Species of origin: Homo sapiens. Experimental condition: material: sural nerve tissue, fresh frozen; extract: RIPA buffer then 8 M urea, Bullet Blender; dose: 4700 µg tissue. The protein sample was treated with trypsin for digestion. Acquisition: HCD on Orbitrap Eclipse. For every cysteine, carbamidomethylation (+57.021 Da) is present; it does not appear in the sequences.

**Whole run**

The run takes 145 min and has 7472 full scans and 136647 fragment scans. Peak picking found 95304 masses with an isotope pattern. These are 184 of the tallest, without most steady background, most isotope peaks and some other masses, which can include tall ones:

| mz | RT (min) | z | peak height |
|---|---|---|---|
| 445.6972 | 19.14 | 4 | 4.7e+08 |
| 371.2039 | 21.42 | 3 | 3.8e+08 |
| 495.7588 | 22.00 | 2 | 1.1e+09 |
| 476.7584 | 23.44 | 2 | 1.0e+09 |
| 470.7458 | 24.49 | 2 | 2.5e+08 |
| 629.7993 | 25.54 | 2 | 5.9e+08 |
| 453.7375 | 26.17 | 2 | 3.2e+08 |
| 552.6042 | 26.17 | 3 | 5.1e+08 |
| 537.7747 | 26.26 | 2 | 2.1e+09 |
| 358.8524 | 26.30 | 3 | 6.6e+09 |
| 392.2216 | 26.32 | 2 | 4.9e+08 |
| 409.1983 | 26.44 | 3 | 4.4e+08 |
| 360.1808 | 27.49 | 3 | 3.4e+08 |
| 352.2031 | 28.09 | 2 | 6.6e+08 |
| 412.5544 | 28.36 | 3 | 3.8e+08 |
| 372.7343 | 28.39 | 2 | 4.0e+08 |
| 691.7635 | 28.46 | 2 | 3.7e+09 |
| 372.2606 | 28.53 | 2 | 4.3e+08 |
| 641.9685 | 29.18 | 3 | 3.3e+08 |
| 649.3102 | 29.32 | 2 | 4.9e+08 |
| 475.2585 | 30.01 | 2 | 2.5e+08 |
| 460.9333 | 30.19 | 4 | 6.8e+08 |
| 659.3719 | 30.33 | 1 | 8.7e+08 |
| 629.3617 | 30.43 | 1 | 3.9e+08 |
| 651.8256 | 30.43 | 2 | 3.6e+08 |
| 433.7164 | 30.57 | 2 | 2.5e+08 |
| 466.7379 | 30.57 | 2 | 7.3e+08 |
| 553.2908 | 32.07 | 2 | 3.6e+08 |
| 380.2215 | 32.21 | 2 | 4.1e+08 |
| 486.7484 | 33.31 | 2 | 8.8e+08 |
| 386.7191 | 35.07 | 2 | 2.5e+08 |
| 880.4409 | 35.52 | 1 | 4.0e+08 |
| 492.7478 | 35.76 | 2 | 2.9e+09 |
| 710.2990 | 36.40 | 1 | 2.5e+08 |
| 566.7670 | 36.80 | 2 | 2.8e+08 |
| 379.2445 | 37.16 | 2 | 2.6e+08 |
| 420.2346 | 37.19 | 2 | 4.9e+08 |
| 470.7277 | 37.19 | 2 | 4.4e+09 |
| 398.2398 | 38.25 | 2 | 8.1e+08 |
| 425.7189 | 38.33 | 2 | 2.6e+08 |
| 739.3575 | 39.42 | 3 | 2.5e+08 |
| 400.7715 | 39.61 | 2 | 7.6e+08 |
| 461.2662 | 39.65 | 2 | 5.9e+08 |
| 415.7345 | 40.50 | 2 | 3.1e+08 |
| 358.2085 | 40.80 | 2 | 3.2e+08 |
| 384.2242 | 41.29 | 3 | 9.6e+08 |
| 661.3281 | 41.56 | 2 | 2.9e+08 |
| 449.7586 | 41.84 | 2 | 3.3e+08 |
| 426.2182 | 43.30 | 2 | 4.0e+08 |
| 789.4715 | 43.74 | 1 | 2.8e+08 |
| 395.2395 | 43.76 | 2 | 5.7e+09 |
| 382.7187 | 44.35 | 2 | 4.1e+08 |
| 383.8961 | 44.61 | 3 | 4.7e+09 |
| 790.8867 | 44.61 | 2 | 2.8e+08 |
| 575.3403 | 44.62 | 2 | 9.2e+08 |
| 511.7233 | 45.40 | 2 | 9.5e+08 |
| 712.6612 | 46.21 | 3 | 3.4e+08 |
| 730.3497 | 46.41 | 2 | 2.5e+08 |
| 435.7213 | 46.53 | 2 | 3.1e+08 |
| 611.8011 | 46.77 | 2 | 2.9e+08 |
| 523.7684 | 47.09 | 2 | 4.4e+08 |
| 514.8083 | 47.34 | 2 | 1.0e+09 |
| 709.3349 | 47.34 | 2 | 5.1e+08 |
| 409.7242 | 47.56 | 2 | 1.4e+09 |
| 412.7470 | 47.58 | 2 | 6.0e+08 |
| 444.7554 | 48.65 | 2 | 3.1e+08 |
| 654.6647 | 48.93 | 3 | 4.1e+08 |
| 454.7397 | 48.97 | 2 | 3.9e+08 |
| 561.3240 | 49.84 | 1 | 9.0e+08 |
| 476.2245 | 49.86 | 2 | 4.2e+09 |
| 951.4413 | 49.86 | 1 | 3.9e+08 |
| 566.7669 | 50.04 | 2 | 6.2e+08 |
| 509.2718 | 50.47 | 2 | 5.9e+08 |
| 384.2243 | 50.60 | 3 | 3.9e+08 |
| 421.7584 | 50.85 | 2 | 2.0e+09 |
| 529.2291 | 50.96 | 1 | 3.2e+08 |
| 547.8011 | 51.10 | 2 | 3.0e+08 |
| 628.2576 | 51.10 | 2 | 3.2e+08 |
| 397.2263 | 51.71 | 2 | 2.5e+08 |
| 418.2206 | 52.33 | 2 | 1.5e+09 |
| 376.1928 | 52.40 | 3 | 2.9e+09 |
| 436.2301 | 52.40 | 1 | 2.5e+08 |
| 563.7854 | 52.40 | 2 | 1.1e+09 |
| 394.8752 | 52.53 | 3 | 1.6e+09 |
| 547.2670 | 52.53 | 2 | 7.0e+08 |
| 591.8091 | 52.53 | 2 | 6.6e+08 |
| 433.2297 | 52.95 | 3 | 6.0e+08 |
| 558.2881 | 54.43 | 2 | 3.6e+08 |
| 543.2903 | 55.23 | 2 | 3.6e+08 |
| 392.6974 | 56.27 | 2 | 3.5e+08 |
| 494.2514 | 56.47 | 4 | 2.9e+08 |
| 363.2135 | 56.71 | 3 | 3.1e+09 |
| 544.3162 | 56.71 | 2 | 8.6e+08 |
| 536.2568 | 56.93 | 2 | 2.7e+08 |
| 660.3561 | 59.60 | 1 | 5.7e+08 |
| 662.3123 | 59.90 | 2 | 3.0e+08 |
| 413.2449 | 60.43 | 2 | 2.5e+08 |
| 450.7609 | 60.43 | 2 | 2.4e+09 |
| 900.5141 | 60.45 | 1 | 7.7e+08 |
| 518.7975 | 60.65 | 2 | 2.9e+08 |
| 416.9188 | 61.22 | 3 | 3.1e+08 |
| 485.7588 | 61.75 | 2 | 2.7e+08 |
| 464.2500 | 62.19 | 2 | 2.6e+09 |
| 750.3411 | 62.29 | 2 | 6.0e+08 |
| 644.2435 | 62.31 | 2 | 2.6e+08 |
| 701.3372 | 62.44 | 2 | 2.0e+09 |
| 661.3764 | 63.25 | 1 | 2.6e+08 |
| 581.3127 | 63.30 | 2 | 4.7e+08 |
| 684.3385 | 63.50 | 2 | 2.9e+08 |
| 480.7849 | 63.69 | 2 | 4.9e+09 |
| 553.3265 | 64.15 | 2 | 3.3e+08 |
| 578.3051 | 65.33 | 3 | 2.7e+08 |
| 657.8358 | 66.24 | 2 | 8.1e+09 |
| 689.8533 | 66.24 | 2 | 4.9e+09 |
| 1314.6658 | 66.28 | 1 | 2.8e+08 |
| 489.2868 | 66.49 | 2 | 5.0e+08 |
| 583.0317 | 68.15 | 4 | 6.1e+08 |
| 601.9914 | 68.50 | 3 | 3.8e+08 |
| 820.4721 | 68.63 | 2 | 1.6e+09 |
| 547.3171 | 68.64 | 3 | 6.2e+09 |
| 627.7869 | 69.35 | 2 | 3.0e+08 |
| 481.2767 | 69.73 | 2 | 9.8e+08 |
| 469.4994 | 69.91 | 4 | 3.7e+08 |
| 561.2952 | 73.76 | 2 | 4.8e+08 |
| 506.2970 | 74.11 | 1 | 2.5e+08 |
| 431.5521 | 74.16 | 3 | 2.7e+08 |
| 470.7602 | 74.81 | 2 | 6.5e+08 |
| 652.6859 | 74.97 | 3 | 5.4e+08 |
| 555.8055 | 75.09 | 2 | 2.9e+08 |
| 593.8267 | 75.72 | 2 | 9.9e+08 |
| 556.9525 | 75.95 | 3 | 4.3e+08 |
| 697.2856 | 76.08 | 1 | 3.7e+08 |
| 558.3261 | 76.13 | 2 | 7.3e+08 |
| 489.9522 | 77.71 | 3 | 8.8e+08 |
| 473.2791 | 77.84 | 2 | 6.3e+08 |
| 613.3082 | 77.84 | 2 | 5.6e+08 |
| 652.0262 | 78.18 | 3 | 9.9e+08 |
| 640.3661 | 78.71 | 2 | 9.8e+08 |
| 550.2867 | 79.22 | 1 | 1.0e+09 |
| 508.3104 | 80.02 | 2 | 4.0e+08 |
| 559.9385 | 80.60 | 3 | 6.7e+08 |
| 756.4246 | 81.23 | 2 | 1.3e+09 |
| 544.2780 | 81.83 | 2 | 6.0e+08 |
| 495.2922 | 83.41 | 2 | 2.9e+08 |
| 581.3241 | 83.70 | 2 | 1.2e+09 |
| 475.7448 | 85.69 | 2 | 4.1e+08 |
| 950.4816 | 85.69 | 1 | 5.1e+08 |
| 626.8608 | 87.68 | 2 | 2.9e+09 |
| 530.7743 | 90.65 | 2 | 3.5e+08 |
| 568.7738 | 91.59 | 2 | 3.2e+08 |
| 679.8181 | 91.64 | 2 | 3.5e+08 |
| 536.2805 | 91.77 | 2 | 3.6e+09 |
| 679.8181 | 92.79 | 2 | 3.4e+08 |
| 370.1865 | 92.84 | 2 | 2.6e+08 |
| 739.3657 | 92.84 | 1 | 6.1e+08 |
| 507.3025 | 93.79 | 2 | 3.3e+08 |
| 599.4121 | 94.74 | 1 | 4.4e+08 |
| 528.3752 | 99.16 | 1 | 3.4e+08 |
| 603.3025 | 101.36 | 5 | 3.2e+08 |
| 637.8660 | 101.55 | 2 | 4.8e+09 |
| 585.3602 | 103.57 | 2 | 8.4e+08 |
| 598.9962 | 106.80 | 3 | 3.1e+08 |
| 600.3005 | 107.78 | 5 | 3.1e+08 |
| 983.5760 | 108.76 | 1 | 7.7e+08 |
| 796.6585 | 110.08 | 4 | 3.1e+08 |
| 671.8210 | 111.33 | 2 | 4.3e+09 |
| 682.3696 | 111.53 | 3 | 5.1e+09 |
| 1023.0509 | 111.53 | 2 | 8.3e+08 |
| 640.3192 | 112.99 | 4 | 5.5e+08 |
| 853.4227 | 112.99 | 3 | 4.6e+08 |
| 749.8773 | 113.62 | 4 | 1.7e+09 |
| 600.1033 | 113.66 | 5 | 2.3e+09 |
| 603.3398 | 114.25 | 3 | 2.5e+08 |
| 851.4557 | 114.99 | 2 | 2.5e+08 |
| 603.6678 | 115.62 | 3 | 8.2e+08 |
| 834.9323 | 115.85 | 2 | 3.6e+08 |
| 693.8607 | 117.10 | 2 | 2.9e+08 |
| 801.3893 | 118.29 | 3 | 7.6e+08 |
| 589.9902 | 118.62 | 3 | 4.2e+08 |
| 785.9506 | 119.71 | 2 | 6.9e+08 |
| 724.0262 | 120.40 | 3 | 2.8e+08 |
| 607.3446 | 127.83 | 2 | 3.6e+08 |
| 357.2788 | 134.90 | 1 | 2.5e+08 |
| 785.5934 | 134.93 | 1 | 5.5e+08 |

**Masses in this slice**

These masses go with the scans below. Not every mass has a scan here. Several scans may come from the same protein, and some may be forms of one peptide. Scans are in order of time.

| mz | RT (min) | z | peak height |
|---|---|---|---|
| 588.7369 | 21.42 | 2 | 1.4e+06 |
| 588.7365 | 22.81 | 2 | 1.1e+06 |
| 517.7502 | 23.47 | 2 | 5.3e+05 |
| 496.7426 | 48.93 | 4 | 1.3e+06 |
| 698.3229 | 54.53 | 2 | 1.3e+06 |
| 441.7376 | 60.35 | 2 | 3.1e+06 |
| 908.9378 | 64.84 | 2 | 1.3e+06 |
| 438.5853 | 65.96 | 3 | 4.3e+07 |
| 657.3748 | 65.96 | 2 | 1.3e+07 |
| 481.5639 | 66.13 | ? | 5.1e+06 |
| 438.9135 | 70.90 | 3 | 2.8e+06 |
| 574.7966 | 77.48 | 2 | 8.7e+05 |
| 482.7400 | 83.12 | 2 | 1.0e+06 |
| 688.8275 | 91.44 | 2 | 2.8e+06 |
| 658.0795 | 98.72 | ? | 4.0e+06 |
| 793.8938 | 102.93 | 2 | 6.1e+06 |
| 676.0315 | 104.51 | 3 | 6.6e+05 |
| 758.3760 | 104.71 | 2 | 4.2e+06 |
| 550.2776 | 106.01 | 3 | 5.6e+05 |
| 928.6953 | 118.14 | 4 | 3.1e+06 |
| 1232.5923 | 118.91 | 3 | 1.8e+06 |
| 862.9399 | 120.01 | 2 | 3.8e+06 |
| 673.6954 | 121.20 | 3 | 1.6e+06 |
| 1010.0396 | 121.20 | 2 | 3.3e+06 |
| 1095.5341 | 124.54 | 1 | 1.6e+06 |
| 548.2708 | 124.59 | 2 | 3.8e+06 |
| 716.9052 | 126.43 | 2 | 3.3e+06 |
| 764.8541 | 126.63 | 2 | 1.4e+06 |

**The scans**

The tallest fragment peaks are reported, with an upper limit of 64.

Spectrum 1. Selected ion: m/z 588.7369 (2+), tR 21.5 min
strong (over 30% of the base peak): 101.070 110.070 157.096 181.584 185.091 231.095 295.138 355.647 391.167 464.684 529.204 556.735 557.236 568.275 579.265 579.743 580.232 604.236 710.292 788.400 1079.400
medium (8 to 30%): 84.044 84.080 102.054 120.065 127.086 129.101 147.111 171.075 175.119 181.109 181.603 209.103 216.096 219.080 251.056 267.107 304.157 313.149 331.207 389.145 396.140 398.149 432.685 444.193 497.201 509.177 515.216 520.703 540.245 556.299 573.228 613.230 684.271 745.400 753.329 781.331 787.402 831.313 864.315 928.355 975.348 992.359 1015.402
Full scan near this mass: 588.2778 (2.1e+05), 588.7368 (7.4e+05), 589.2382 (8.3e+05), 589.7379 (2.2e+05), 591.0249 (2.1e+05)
Proposed sequence: PSQMEHAM(+15.99)ET - 0.99
Protein: Protein S100-A10 (S100A10, P60903)
Identified fragments: 120.065: y1, 396.140: y3, 604.236: y5, 864.315: y7, 992.359: y8, 1079.400: y9, 185.091: b2, 313.149: b3, 444.193: b4, 573.228: b5, 710.292: b6, 355.647: b6(2+), 781.331: b7, 391.167: b7(2+), 928.355: b8, 464.684: b8(2+), 529.204: b9(2+), 102.054: y1-H2O, 231.095: y2-H2O, 975.348: y8-NH3, 1015.402: y9-CH4SO, 295.138: b3-H2O, 157.096: a2, 753.329: a7, 556.735: parent-CH4SO(2+), 181.109: internal HA-CO, 209.103: internal HA, 216.096: internal SQ, 219.080: internal AM(+15.99), 267.107: internal EH, 389.145: internal QME, 398.149: internal MEH, 84.044: Imm-E-H2O, 101.070: Imm-Q, 110.070: Imm-H, 557.236: parent-CH4SO(2+) isotope

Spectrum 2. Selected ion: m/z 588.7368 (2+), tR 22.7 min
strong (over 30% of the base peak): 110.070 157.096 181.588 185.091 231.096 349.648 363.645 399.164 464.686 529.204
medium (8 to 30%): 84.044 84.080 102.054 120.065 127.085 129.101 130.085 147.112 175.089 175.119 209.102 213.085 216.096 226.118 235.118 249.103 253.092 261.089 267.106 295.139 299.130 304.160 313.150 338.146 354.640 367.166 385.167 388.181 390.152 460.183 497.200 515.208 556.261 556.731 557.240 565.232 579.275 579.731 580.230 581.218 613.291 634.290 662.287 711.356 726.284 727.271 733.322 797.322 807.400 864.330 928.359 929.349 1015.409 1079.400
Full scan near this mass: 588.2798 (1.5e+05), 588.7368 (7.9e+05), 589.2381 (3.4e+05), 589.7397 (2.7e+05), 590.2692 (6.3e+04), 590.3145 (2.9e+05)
The same precursor as scan 1. A modification may sit on another residue here, which would move the fragments between the two sites. Shared peaks include that scan's b2, b3, b8, b8(2+), b9(2+), y1, y7 and y9.
Proposed sequence: PSQM(+15.99)EHAMET - 0.99
Protein: Protein S100-A10 (S100A10, P60903)
Identified fragments: 120.065: y1, 864.330: y7, 1079.400: y9, 185.091: b2, 313.150: b3, 460.183: b4, 726.284: b6, 363.645: b6(2+), 797.322: b7, 399.164: b7(2+), 928.359: b8, 464.686: b8(2+), 529.204: b9(2+), 102.054: y1-H2O, 231.096: y2-H2O, 1015.409: y9-CH4SO, 295.139: b3-H2O, 662.287: b6-CH4SO, 354.640: b6-H2O(2+), 733.322: b7-CH4SO, 157.096: a2, 579.731: parent-H2O(2+), 209.102: internal HA, 216.096: internal SQ, 261.089: internal ME, 267.106: internal EH, 338.146: internal EHA, 84.044: Imm-E-H2O, 110.070: Imm-H, 580.230: parent-H2O(2+) isotope

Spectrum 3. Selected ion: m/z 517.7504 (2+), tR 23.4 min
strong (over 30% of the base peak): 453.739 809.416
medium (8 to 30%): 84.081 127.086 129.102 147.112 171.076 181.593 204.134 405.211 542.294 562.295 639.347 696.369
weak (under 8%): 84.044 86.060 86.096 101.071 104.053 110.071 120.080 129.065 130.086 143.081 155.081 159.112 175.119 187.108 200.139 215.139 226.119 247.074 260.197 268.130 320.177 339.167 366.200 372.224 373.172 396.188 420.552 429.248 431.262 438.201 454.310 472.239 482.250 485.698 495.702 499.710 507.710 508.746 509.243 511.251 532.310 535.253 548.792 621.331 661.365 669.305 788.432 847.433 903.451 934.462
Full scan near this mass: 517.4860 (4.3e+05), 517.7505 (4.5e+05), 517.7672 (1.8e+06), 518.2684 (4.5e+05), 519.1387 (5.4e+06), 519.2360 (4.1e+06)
Proposed sequence: MDQQTGNLK - 0.85
Protein: Collagen alpha-1(I) chain (COL1A1, P02452)
Identified fragments: 147.112: y1, 260.197: y2, 431.262: y4, 532.310: y5, 788.432: y7, 903.451: y8, 247.074: b2, 129.102: y1-H2O, 130.086: y1-NH3, 508.746: parent-H2O(2+), 509.243: parent-NH3(2+), 84.044: Imm-Q-NH3, 84.081: Imm-K-NH3, 86.096: Imm-L/I, 101.071: Imm-Q, 104.053: Imm-M

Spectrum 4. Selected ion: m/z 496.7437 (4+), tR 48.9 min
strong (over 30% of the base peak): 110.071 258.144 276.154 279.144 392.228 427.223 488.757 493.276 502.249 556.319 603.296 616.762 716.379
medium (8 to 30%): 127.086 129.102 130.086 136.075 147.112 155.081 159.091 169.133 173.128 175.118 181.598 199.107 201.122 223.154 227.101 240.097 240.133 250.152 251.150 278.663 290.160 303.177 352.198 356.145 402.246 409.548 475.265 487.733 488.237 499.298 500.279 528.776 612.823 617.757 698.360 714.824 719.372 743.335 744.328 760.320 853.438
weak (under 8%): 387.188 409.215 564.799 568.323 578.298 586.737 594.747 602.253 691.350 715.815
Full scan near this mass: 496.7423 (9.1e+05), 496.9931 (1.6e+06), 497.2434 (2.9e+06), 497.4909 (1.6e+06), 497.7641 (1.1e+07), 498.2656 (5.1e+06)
Proposed sequence: unassigned

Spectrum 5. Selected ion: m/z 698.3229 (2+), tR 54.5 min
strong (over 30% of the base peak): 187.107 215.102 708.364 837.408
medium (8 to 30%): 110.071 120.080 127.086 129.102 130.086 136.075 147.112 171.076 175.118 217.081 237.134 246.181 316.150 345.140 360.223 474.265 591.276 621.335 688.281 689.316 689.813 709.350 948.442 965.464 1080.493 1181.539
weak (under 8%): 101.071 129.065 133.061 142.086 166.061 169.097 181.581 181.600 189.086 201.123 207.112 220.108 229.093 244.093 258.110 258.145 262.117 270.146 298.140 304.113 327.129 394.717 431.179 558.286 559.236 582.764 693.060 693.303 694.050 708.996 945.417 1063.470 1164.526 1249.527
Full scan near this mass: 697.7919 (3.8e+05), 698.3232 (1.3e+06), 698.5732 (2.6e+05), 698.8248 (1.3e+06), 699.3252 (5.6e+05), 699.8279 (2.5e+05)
Proposed sequence: DVTDQESFNNVK - 0.99
Protein: Ras-related protein Rab-1A (RAB1A, P62820)
Identified fragments: 147.112: y1, 246.181: y2, 360.223: y3, 474.265: y4, 621.335: y5, 708.364: y6, 837.408: y7, 965.464: y8, 1080.493: y9, 1181.539: y10, 591.276: y10(2+), 215.102: b2, 316.150: b3, 431.179: b4, 559.236: b5, 688.281: b6, 1249.527: b11, 129.102: y1-H2O, 130.086: y1-NH3, 948.442: y8-NH3, 1063.470: y9-NH3, 1164.526: y10-NH3, 582.764: y10-NH3(2+), 298.140: b3-H2O, 187.107: a2, 689.316: parent-H2O(2+), 689.813: parent-NH3(2+), 189.086: internal TD-CO, 201.123: internal VT, 217.081: internal TD, 229.093: internal NN, 244.093: internal DQ, 262.117: internal FN, 327.129: internal TDQ-H2O, 345.140: internal TDQ, 101.071: Imm-Q, 120.080: Imm-F

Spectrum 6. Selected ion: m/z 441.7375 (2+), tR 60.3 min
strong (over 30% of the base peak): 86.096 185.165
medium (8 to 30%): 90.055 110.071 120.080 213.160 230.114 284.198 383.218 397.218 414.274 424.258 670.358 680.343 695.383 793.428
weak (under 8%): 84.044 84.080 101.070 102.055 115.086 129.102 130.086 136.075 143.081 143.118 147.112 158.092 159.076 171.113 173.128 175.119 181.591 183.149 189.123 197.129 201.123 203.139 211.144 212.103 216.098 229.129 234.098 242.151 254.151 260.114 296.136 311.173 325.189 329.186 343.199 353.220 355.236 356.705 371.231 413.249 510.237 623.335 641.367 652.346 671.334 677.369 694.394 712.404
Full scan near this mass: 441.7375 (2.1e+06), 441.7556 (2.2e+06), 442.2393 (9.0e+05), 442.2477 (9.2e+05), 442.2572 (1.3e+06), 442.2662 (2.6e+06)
Proposed sequence: GTHVDLGLA - 0.95
Protein: Alpha-1-antichymotrypsin (SERPINA3, P01011)
Identified fragments: 90.055: y1, 203.139: y2, 159.076: b2, 296.136: b3, 510.237: b5, 680.343: b7, 793.428: b8, 397.218: b8(2+), 242.151: y3-H2O, 355.236: y4-H2O, 652.346: a7, 284.198: internal LGL, 86.096: Imm-L/I, 110.071: Imm-H

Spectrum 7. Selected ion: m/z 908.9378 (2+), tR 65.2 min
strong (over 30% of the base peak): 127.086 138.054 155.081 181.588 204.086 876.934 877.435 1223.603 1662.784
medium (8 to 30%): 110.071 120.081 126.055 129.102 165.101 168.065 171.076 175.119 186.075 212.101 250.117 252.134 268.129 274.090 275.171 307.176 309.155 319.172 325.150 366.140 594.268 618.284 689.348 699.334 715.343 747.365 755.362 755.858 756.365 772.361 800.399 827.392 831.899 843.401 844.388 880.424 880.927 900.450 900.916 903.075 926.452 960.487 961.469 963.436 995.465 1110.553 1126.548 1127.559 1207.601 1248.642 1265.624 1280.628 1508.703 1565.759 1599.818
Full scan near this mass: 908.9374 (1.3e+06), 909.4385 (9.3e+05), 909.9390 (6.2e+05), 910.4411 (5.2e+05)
Proposed sequence: GPPGPMGPP(+15.99)GLAGPP(+15.99)GESGR - 0.65; else GPPGPMGP(+15.99)PGLAGPP(+15.99)GESGR - 0.05
These differ only in where the modification sits.
Protein: Collagen alpha-1(I) chain (COL1A1, P02452), if the peptide is right
Identified fragments, assuming the first: 175.119: y1, 319.172: y3, 618.284: y6, 715.343: y7, 772.361: y8, 843.401: y9, 1126.548: y12, 1223.603: y13, 1280.628: y14, 1508.703: y16, 1565.759: y17, 1662.784: y18, 831.899: y18(2+), 880.424: y19(2+), 155.081: b2, 252.134: b3, 309.155: b4, 594.268: b7, 127.086: a2, 171.076: internal P(+15.99)G, 268.129: internal GPP(+15.99), 325.150: internal GPP(+15.99)G, 880.927: y19(2+) isotope, 1127.559: y12 isotope

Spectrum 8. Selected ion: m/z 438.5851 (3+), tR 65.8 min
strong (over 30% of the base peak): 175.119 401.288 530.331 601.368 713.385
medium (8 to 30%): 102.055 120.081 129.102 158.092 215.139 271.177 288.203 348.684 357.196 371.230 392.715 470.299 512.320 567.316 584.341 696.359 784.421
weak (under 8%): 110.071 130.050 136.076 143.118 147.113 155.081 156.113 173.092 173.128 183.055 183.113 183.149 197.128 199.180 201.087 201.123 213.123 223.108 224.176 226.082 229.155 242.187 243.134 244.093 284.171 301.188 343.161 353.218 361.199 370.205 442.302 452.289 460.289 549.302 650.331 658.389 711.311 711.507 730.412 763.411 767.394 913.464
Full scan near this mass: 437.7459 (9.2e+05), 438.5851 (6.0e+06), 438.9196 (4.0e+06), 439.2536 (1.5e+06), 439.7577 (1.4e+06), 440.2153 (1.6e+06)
Proposed sequence: KLEVNEAELLR - 0.99
Protein: Caveolae-associated protein 1 (CAVIN1, Q6NZI2)
Identified fragments: 175.119: y1, 288.203: y2, 401.288: y3, 530.331: y4, 601.368: y5, 301.188: y5(2+), 730.412: y6, 242.187: b2, 371.230: b3, 470.299: b4, 584.341: b5, 713.385: b6, 357.196: b6(2+), 784.421: b7, 392.715: b7(2+), 913.464: b8, 158.092: y1-NH3, 271.177: y2-NH3, 512.320: y4-H2O, 224.176: b2-H2O, 353.218: b3-H2O, 452.289: b4-H2O, 567.316: b5-NH3, 696.359: b6-NH3, 348.684: b6-NH3(2+), 767.394: b7-NH3, 442.302: a4, 173.092: internal EA-CO, 201.087: internal EA, 215.139: internal LE-CO, 226.082: internal NE-H2O, 243.134: internal LE, 244.093: internal NE, 343.161: internal EVN, 102.055: Imm-E

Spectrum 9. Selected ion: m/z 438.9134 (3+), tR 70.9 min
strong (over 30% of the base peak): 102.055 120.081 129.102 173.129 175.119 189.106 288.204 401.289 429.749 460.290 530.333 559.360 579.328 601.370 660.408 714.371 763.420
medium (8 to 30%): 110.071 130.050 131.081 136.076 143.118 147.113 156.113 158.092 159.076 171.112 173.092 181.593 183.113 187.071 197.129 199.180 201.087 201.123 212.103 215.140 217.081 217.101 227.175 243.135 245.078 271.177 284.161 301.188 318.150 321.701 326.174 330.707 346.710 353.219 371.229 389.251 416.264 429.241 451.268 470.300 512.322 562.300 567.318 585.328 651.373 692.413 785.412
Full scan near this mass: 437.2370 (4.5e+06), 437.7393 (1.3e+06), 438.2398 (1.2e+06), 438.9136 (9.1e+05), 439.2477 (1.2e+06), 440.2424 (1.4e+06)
Against scan 8, the neutral mass is about 0.98 Da heavier. The peaks in common include scan 8's b3, b4, y1, y2, y3, y4, y5 and y5(2+). Moved by the same mass: scan 8's b5 to 585.328, b6 to 714.371, b7 to 785.412.
Proposed sequence: KLEVN(+0.98)EAELLR - 0.99
Protein: Caveolae-associated protein 1 (CAVIN1, Q6NZI2)
Identified fragments: 175.119: y1, 288.204: y2, 401.289: y3, 530.333: y4, 601.370: y5, 301.188: y5(2+), 371.229: b3, 470.300: b4, 585.328: b5, 714.371: b6, 785.412: b7, 158.092: y1-NH3, 271.177: y2-NH3, 512.322: y4-H2O, 353.219: b3-H2O, 567.318: b5-H2O, 284.161: b5-H2O(2+), 562.300: b10-NH3(2+), 102.055: Imm-E

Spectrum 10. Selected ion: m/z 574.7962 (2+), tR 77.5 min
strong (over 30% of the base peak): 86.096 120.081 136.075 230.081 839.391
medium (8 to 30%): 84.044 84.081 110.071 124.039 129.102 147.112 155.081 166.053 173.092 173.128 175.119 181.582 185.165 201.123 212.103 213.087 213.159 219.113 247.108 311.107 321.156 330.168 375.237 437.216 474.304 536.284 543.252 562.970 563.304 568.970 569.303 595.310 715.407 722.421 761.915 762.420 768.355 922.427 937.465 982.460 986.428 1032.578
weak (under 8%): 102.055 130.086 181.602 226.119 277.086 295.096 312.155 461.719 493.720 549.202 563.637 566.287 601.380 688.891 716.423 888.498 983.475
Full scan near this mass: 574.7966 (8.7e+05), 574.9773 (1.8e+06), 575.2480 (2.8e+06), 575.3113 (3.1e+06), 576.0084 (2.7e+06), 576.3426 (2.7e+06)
Proposed sequence: EMTADVIELK - 0.90
Protein: Isoleucine--tRNA ligase, mitochondrial (IARS2, Q9NSE4)
Identified fragments: 147.112: y1, 601.380: y5, 716.423: y6, 888.498: y8, 129.102: y1-H2O, 130.086: y1-NH3, 102.055: a1, 566.287: parent-NH3(2+), 84.044: Imm-E-H2O, 84.081: Imm-K-NH3, 86.096: Imm-L/I

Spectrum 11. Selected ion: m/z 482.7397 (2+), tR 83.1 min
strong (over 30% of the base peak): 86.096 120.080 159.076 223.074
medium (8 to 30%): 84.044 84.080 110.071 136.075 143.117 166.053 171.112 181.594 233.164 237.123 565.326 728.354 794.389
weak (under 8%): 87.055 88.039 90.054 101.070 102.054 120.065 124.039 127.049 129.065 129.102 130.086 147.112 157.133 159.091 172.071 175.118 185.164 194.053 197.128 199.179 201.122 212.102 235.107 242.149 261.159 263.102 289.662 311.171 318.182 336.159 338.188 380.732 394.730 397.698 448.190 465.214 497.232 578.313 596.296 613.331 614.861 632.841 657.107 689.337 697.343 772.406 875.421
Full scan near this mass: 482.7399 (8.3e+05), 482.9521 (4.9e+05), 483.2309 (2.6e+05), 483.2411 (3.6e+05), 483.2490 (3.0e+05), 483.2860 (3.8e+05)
Proposed sequence: GLASANVDFA - 0.60
Protein: Alpha-1-antichymotrypsin (SERPINA3, P01011) (or a close relative), if the peptide is right
Identified fragments: 90.054: y1, 237.123: y2, 171.112: b2, 242.149: b3, 613.331: b7, 728.354: b8, 875.421: b9, 311.171: b4-H2O, 497.232: b6-NH3, 596.296: b7-NH3, 143.117: a2, 86.096: Imm-L/I, 87.055: Imm-N, 88.039: Imm-D, 120.080: Imm-F

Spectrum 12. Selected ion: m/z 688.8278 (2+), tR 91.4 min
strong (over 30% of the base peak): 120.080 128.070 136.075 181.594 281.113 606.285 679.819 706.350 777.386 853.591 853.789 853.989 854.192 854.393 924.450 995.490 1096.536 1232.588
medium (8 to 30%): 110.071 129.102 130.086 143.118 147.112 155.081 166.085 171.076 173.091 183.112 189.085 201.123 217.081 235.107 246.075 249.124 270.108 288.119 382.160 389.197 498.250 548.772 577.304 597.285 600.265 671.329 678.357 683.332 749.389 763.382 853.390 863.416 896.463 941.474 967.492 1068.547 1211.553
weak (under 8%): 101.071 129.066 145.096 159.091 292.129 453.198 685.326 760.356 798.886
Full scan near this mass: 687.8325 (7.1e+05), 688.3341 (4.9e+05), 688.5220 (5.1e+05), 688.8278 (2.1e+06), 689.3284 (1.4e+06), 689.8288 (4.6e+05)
Proposed sequence: RLYGSEAFATDF - 0.99
Protein: Alpha-1-antichymotrypsin (SERPINA3, P01011)
Identified fragments: 166.085: y1, 281.113: y2, 382.160: y3, 453.198: y4, 600.265: y5, 577.304: b5, 706.350: b6, 777.386: b7, 389.197: b7(2+), 924.450: b8, 995.490: b9, 498.250: b9(2+), 1096.536: b10, 548.772: b10(2+), 1211.553: b11, 606.285: b11(2+), 760.356: b7-NH3, 597.285: b11-H2O(2+), 678.357: a6, 749.389: a7, 896.463: a8, 967.492: a9, 1068.547: a10, 679.819: parent-H2O(2+), 145.096: internal AT-CO, 155.081: internal AT-H2O, 173.091: internal AT, 189.085: internal SE-CO, 217.081: internal SE, 270.108: internal SEA-H2O, 288.119: internal SEA, 120.080: Imm-F, 136.075: Imm-Y

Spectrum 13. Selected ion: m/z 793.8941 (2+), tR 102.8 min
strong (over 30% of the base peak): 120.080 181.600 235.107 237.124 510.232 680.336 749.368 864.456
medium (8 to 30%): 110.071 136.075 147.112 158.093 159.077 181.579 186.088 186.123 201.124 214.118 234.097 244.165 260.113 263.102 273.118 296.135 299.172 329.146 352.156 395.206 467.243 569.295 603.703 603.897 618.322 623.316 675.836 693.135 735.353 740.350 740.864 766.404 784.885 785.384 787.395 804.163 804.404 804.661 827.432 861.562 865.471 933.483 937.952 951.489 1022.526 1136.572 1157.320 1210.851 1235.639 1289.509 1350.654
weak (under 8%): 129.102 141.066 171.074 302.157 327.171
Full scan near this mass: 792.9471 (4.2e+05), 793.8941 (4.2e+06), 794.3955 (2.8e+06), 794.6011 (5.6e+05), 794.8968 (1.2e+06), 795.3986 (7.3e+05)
Relative to scan 6, this peptide measures about 704.31 Da heavier. Recurring here: scan 6's b2, b3, b5 and b7. Shifted by that mass, divided by the ion's charge: scan 6's b8(2+) to 749.368 (b15(2+) here).
Proposed sequence: GTHVDLGLASANVDFA - 0.99
Protein: Alpha-1-antichymotrypsin (SERPINA3, P01011)
Identified fragments: 237.124: y2, 159.077: b2, 296.135: b3, 395.206: b4, 510.232: b5, 623.316: b6, 680.336: b7, 864.456: b9, 951.489: b10, 1022.526: b11, 1136.572: b12, 1235.639: b13, 618.322: b13(2+), 1350.654: b14, 675.836: b14(2+), 749.368: b15(2+), 141.066: b2-H2O, 933.483: b10-H2O, 467.243: b10-H2O(2+), 740.864: b15-NH3(2+), 784.885: parent-H2O(2+), 785.384: parent-NH3(2+), 158.093: internal AN-CO, 186.088: internal AN, 186.123: internal NV-CO, 214.118: internal NV, 235.107: internal DF-CO, 263.102: internal DF, 273.118: internal SAN, 329.146: internal NVD, 110.071: Imm-H, 120.080: Imm-F

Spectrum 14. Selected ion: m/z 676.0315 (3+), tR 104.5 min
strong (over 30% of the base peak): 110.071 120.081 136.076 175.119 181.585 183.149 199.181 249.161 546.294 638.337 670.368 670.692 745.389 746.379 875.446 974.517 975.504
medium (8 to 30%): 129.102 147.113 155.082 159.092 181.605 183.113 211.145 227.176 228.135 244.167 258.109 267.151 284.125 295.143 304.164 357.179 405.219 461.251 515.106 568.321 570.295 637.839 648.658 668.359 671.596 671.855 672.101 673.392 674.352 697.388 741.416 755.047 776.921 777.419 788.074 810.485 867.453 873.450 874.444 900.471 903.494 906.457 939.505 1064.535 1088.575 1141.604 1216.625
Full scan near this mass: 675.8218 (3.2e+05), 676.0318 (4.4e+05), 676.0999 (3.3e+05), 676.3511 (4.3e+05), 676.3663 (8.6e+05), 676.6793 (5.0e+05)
Proposed sequence: IIGAVDQIQLTQ(+0.98)AQLEER - 0.65; else IIGAVDQIQ(+0.98)LTQAQLEER - 0.25
These differ only in where the modification sits.
Protein: Caveolae-associated protein 1 (CAVIN1, Q6NZI2)
Identified fragments, assuming the first: 175.119: y1, 304.164: y2, 546.294: y4, 674.352: y5, 745.389: y6, 874.444: y7, 1088.575: y9, 1216.625: y10, 900.471: y16(2+), 227.176: b2, 697.388: b7, 810.485: b8, 199.181: a2, 670.368: parent-NH3(3+), 228.135: internal GAV, 357.179: internal DQI

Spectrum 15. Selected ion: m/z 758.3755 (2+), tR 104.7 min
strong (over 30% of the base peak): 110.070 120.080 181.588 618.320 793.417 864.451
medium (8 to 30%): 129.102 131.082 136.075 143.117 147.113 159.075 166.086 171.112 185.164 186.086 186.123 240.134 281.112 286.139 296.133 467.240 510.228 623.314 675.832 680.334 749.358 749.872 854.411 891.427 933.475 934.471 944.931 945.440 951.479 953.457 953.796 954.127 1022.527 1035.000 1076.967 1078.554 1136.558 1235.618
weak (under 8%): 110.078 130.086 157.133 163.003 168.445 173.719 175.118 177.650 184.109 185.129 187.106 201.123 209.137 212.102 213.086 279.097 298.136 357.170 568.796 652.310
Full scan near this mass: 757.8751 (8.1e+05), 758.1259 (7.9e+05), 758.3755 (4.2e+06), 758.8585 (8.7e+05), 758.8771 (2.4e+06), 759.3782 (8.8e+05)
Compared with scan 13, the neutral mass is about 71.04 Da lighter. The peaks in common include scan 13's b7, b9, b10, b11, b12, b13, b13(2+) and b14(2+). Shifted by that mass: that scan's y2 to 166.086 (y1 here).
Proposed sequence: GTHVDLGLASANVDF - 0.99
Protein: Alpha-1-antichymotrypsin (SERPINA3, P01011)
Identified fragments: 166.086: y1, 281.112: y2, 159.075: b2, 296.133: b3, 510.228: b5, 623.314: b6, 680.334: b7, 793.417: b8, 864.451: b9, 951.479: b10, 1022.527: b11, 1136.558: b12, 1235.618: b13, 618.320: b13(2+), 675.832: b14(2+), 933.475: b10-H2O, 467.240: b10-H2O(2+), 131.082: a2, 749.358: parent-H2O(2+), 143.117: internal LG-CO, 157.133: internal LA-CO, 171.112: internal LG, 185.129: internal LA, 186.086: internal AN, 286.139: internal DLG, 110.070: Imm-H, 120.080: Imm-F

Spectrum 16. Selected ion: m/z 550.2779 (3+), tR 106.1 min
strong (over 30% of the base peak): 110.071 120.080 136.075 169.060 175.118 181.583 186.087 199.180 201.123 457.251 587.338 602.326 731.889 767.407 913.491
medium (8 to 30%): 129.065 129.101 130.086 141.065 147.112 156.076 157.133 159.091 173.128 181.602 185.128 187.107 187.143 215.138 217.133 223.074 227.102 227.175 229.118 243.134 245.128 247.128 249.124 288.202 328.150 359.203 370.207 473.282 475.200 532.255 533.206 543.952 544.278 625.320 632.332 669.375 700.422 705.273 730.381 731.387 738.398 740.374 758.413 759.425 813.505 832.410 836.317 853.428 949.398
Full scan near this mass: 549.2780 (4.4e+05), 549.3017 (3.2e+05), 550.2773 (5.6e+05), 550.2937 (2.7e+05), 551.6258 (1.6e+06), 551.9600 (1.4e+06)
Proposed sequence: M(+15.99)EEVEAMLLPETLK - 0.65; else MEEVEAM(+15.99)LLPETLK - 0.25
These differ only in where the modification sits.
Protein: Alpha-1-antichymotrypsin (SERPINA3, P01011)
Identified fragments, assuming the first: 147.112: y1, 587.338: y5, 700.422: y6, 813.505: y7, 705.273: b6, 836.317: b7, 949.398: b8, 129.101: y1-H2O, 130.086: y1-NH3, 544.278: parent-H2O(3+)

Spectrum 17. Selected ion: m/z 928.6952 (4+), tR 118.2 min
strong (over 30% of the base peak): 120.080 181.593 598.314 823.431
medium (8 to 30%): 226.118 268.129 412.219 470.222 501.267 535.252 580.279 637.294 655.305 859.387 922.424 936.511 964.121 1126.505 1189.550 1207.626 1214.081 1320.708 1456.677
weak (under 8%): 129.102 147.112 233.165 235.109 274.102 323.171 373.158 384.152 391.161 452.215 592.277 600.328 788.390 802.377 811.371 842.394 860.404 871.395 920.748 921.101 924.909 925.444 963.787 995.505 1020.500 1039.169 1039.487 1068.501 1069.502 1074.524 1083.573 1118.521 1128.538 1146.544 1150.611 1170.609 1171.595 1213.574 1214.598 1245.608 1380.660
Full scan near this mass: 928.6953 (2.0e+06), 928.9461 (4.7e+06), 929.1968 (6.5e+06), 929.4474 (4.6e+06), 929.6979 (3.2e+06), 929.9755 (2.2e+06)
Proposed sequence: TGDAGPVGPP(+15.99)GP(+15.99)PGPP(+15.99)GP(+15.99)PGPPSAGFDFSFLPQPPQEK - 0.10; else TGDAGPVGP(+15.99)PGPP(+15.99)GPP(+15.99)GP(+15.99)PGPPSAGFDFSFLPQPPQEK - 0.10; else TGDAGPVGP(+15.99)PGP(+15.99)PGPP(+15.99)GPP(+15.99)GPPSAGFDFSFLPQPPQEK - 0.10
These differ only in where the modification sits.
Protein: Collagen alpha-1(I) chain (COL1A1, P02452), if the peptide is right
Identified fragments, assuming the first: 147.112: y1, 501.267: y4, 598.314: y5, 823.431: y7, 412.219: y7(2+), 936.511: y8, 1083.573: y9, 1170.609: y10, 1128.538: y21(2+), 1213.574: y23(2+), 274.102: b3, 655.305: b8, 922.424: b11, 1189.550: b14, 1456.677: b17, 129.102: y1-H2O, 384.152: b5-H2O, 580.279: b7-H2O, 637.294: b8-H2O, 226.118: internal PQ, 235.109: internal FS, 268.129: internal GPP(+15.99), 323.171: internal PQP, 391.161: internal AGFD, 452.215: internal PPQE, 535.252: internal PP(+15.99)GP(+15.99)PG, 120.080: Imm-F, 1214.081: y23(2+) isotope

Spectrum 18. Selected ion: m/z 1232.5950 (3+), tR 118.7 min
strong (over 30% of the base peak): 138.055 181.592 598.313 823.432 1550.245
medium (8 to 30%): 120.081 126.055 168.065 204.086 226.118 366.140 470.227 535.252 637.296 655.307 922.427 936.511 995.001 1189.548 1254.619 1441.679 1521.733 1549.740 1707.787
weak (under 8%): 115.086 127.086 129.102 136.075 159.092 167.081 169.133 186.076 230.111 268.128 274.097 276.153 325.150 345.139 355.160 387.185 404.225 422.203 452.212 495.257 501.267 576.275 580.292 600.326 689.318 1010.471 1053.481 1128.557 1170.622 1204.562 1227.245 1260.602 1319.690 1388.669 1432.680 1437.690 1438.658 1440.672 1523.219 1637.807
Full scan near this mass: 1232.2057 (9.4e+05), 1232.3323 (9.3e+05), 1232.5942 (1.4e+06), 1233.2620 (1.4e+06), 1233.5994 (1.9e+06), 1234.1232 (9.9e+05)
Proposed sequence: TGDAGPVGPP(+15.99)GP(+15.99)PGPPGP(+15.99)PGPPSAGFDFSFLPQPPQEK - 0.10; else TGDAGPVGP(+15.99)PGPP(+15.99)GPPGP(+15.99)PGPPSAGFDFSFLPQPPQEK - 0.10; else TGDAGPVGP(+15.99)PGP(+15.99)PGPPGPP(+15.99)GPPSAGFDFSFLPQPPQEK - 0.10
These differ only in where the modification sits.
Protein: Collagen alpha-1(I) chain (COL1A1, P02452), if the peptide is right
Identified fragments, assuming the first: 276.153: y2, 501.267: y4, 598.313: y5, 823.432: y7, 936.511: y8, 1170.622: y10, 995.001: y18(2+), 1128.557: y21(2+), 1549.740: y31(2+), 345.139: b4, 655.307: b8, 922.427: b11, 1189.548: b14, 1440.672: b17, 1707.787: b20, 129.102: y1-H2O, 387.185: y3-NH3, 637.296: b8-H2O, 226.118: internal PQ, 268.128: internal GPP(+15.99), 325.150: internal GPP(+15.99)G, 355.160: internal PQE, 422.203: internal PGP(+15.99)PG, 452.212: internal PPQE, 495.257: internal FSFL, 535.252: internal PP(+15.99)GP(+15.99)PG, 120.081: Imm-F, 1441.679: b17 isotope, 1550.245: y31(2+) isotope

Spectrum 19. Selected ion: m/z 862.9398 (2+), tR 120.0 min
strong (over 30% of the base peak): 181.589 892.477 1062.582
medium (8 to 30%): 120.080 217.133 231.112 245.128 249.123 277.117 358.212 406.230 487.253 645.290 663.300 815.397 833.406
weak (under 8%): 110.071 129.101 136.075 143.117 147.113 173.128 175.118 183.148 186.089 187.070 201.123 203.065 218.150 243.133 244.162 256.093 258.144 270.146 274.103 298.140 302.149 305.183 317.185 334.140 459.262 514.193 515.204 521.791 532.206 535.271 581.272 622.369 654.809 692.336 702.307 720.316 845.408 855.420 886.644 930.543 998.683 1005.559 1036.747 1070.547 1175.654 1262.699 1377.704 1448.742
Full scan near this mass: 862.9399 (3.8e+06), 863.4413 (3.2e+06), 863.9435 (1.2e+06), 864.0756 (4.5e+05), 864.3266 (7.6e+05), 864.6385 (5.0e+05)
Proposed sequence: EFADSLGIPFLETSAK - 0.99
Protein: Ras-related protein Rab-1A (RAB1A, P62820) (or a close relative)
Identified fragments: 147.113: y1, 218.150: y2, 305.183: y3, 406.230: y4, 535.271: y5, 892.477: y8, 1005.559: y9, 1062.582: y10, 1175.654: y11, 1262.699: y12, 1377.704: y13, 1448.742: y14, 277.117: b2, 663.300: b6, 720.316: b7, 833.406: b8, 129.101: y1-H2O, 201.123: y2-NH3, 532.206: b5-H2O, 645.290: b6-H2O, 702.307: b7-H2O, 815.397: b8-H2O, 249.123: a2, 187.070: internal AD, 203.065: internal DS, 217.133: internal PF-CO, 243.133: internal LE, 245.128: internal PF, 256.093: internal ADS-H2O, 258.144: internal SLG, 274.103: internal ADS, 334.140: internal FAD, 358.212: internal IPF, 487.253: internal PFLE, 120.080: Imm-F

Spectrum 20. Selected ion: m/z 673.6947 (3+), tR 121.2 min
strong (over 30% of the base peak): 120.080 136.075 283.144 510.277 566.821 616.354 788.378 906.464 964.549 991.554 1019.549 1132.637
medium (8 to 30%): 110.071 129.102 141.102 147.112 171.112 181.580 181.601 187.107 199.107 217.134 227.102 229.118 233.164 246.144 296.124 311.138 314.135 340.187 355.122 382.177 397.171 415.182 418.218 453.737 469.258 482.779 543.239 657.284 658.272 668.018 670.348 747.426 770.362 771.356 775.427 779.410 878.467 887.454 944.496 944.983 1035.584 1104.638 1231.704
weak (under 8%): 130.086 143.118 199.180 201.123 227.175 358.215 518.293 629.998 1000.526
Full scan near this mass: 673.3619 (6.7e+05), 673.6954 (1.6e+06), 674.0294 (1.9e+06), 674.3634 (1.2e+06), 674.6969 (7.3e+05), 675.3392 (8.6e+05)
Proposed sequence: FNRPFLMIIVPTDTQNI - 0.99
Protein: Alpha-1-antichymotrypsin (SERPINA3, P01011)
Identified fragments: 246.144: y2, 788.378: y7, 887.454: y8, 1000.526: y9, 418.218: b3, 775.427: b6, 906.464: b7, 453.737: b7(2+), 1019.549: b8, 510.277: b8(2+), 1132.637: b9, 566.821: b9(2+), 1231.704: b10, 616.354: b10(2+), 944.496: b16(2+), 229.118: y2-NH3, 770.362: y7-H2O, 771.356: y7-NH3, 878.467: b15-H2O(2+), 747.426: a6, 991.554: a8, 1104.638: a9, 668.018: parent-NH3(3+), 171.112: internal PT-CO, 199.107: internal PT, 199.180: internal II-CO, 227.175: internal II, 296.124: internal PTD-H2O, 314.135: internal PTD, 358.215: internal PFL, 415.182: internal PTDT, 543.239: internal PTDTQ, 657.284: internal PTDTQN, 120.080: Imm-F

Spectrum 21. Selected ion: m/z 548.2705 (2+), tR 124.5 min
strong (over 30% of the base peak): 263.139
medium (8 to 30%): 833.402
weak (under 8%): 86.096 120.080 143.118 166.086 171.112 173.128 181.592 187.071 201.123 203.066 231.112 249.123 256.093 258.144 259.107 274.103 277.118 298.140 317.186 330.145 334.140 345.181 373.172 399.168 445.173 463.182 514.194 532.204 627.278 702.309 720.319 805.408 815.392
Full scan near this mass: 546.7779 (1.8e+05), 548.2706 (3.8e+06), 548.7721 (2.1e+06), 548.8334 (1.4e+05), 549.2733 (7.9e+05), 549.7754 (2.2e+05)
Against scan 19, the neutral mass is about 629.34 Da lighter. Shared peaks include scan 19's b2, b7 and b8. Shifted by that mass: that scan's y8 to 263.139 (y2 here).
Proposed sequence: EFADSLGIPF - 0.99
Protein: Ras-related protein Rab-1A (RAB1A, P62820) (or a close relative)
Identified fragments: 166.086: y1, 263.139: y2, 277.118: b2, 463.182: b4, 720.319: b7, 833.402: b8, 259.107: b2-H2O, 330.145: b3-H2O, 445.173: b4-H2O, 532.204: b5-H2O, 702.309: b7-H2O, 815.392: b8-H2O, 249.123: a2, 805.408: a8, 143.118: internal LG-CO, 171.112: internal LG, 173.128: internal SL-CO, 187.071: internal AD, 201.123: internal SL, 203.066: internal DS, 256.093: internal ADS-H2O, 258.144: internal SLG, 274.103: internal ADS, 334.140: internal FAD, 373.172: internal DSLG, 86.096: Imm-L/I, 120.080: Imm-F

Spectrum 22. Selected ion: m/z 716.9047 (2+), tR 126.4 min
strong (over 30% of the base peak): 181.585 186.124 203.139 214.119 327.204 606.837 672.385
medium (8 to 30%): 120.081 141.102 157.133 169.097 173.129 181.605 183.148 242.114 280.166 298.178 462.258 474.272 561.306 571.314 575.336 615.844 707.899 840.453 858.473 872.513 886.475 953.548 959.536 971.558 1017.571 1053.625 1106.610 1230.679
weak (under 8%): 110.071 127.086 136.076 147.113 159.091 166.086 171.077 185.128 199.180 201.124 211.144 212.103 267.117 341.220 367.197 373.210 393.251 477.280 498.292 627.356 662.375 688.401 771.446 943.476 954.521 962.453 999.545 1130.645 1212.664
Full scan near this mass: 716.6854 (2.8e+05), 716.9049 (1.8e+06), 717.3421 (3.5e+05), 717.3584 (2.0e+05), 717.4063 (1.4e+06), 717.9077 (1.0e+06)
Proposed sequence: NVIFSPLSISTALA - 0.99
Protein: Alpha-1-antichymotrypsin (SERPINA3, P01011)
Identified fragments: 203.139: y2, 462.258: y5, 575.336: y6, 662.375: y7, 872.513: y9, 959.536: y10, 1106.610: y11, 214.119: b2, 327.204: b3, 474.272: b4, 561.306: b5, 771.446: b7, 858.473: b8, 971.558: b9, 1230.679: b12, 185.128: y2-H2O, 840.453: b8-H2O, 953.548: b9-H2O, 954.521: b9-NH3, 1212.664: b12-H2O, 186.124: a2, 707.899: parent-H2O(2+), 173.129: internal LS-CO, 183.148: internal PL-CO, 201.124: internal LS, 211.144: internal PL, 280.166: internal SPL-H2O, 298.178: internal SPL, 373.210: internal ISTA, 498.292: internal PLSIS, 120.081: Imm-F

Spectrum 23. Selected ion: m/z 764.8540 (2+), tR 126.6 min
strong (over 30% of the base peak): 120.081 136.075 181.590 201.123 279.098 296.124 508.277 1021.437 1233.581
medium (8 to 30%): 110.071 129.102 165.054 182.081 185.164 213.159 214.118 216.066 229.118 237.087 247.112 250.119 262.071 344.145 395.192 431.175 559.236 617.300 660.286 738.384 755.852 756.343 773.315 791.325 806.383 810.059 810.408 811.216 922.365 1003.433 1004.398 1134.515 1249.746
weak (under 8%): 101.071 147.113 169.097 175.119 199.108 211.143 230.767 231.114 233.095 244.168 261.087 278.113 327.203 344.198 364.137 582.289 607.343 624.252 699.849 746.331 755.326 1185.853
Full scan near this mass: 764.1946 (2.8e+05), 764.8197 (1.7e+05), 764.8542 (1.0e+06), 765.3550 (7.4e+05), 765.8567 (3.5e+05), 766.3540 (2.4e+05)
Proposed sequence: DLDSQTMMVLVNY - 0.99
Protein: Alpha-1-antichymotrypsin (SERPINA3, P01011)
Identified fragments: 182.081: y1, 296.124: y2, 395.192: y3, 508.277: y4, 607.343: y5, 738.384: y6, 229.118: b2, 344.145: b3, 431.175: b4, 559.236: b5, 660.286: b6, 791.325: b7, 922.365: b8, 1021.437: b9, 1134.515: b10, 1233.581: b11, 278.113: y2-H2O, 279.098: y2-NH3, 773.315: b7-H2O, 1003.433: b9-H2O, 1004.398: b9-NH3, 201.123: a2, 755.852: parent-H2O(2+), 756.343: parent-NH3(2+), 185.164: internal VL-CO, 213.159: internal VL, 214.118: internal VN, 231.114: internal MV, 233.095: internal TM, 327.203: internal LVN, 344.198: internal MVL, 364.137: internal TMM, 101.071: Imm-Q, 136.075: Imm-Y

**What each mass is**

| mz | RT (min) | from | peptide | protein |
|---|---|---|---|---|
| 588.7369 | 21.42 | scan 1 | PSQMEHAM(+15.99)ET | S100A10 |
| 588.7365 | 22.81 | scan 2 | PSQM(+15.99)EHAMET | S100A10 |
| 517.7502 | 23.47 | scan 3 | MDQQTGNLK | COL1A1 |
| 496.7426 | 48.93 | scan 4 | no label | - |
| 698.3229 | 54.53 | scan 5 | DVTDQESFNNVK | RAB1A |
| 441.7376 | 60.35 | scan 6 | GTHVDLGLA | SERPINA3 |
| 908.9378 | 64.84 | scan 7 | GPPGPMGPP(+15.99)GLAGPP(+15.99)GESGR (uncertain) | COL1A1, if the peptide is right |
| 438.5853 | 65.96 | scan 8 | KLEVNEAELLR | CAVIN1 |
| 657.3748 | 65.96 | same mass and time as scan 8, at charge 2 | KLEVNEAELLR | CAVIN1 |
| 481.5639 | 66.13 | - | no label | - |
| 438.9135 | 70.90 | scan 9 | KLEVN(+0.98)EAELLR | CAVIN1 |
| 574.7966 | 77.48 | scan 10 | EMTADVIELK | IARS2 |
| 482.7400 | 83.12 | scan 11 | GLASANVDFA (uncertain) | SERPINA3 (or a close relative), if the peptide is right |
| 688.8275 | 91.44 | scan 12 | RLYGSEAFATDF | SERPINA3 |
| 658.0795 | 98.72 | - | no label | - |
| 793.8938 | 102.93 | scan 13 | GTHVDLGLASANVDFA | SERPINA3 |
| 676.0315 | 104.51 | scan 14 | IIGAVDQIQLTQ(+0.98)AQLEER (site uncertain) | CAVIN1 |
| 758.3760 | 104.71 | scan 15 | GTHVDLGLASANVDF | SERPINA3 |
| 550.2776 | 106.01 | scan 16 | M(+15.99)EEVEAMLLPETLK (site uncertain) | SERPINA3 |
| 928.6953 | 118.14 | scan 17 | TGDAGPVGPP(+15.99)GP(+15.99)PGPP(+15.99)GP(+15.99)PGPPSAGFDFSFLPQPPQEK (only a guess) | COL1A1, if the peptide is right |
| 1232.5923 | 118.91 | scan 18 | TGDAGPVGPP(+15.99)GP(+15.99)PGPPGP(+15.99)PGPPSAGFDFSFLPQPPQEK (only a guess) | COL1A1, if the peptide is right |
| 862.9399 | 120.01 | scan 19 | EFADSLGIPFLETSAK | RAB1A (or a close relative) |
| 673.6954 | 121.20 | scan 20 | FNRPFLMIIVPTDTQNI | SERPINA3 |
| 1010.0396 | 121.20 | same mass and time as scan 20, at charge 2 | FNRPFLMIIVPTDTQNI | SERPINA3 |
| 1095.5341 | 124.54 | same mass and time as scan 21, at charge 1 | EFADSLGIPF | RAB1A (or a close relative) |
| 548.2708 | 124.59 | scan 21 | EFADSLGIPF | RAB1A (or a close relative) |
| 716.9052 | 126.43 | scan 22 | NVIFSPLSISTALA | SERPINA3 |
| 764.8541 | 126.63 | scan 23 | DLDSQTMMVLVNY | SERPINA3 |

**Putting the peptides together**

- Scans 5, 19 and 21: 3 peptides of Ras-related protein Rab-1A (RAB1A, P62820). These scans cover residues 92-103 and 141-156 of its 205 residues. 2 of the peptides could also come from a close relative.
- Scans 6, 12, 13, 15, 16, 20, 22 and 23: 8 peptides of Alpha-1-antichymotrypsin (SERPINA3, P01011). These scans cover residues 42-57, 72-85, 159-170, 198-210, 284-297 and 395-411 of its 423 residues. Scan 11 may belong here too.
- Scans 8, 9 and 14: 2 peptides of Caveolae-associated protein 1 (CAVIN1, Q6NZI2). These scans cover residues 61-78 and 137-147 of its 390 residues.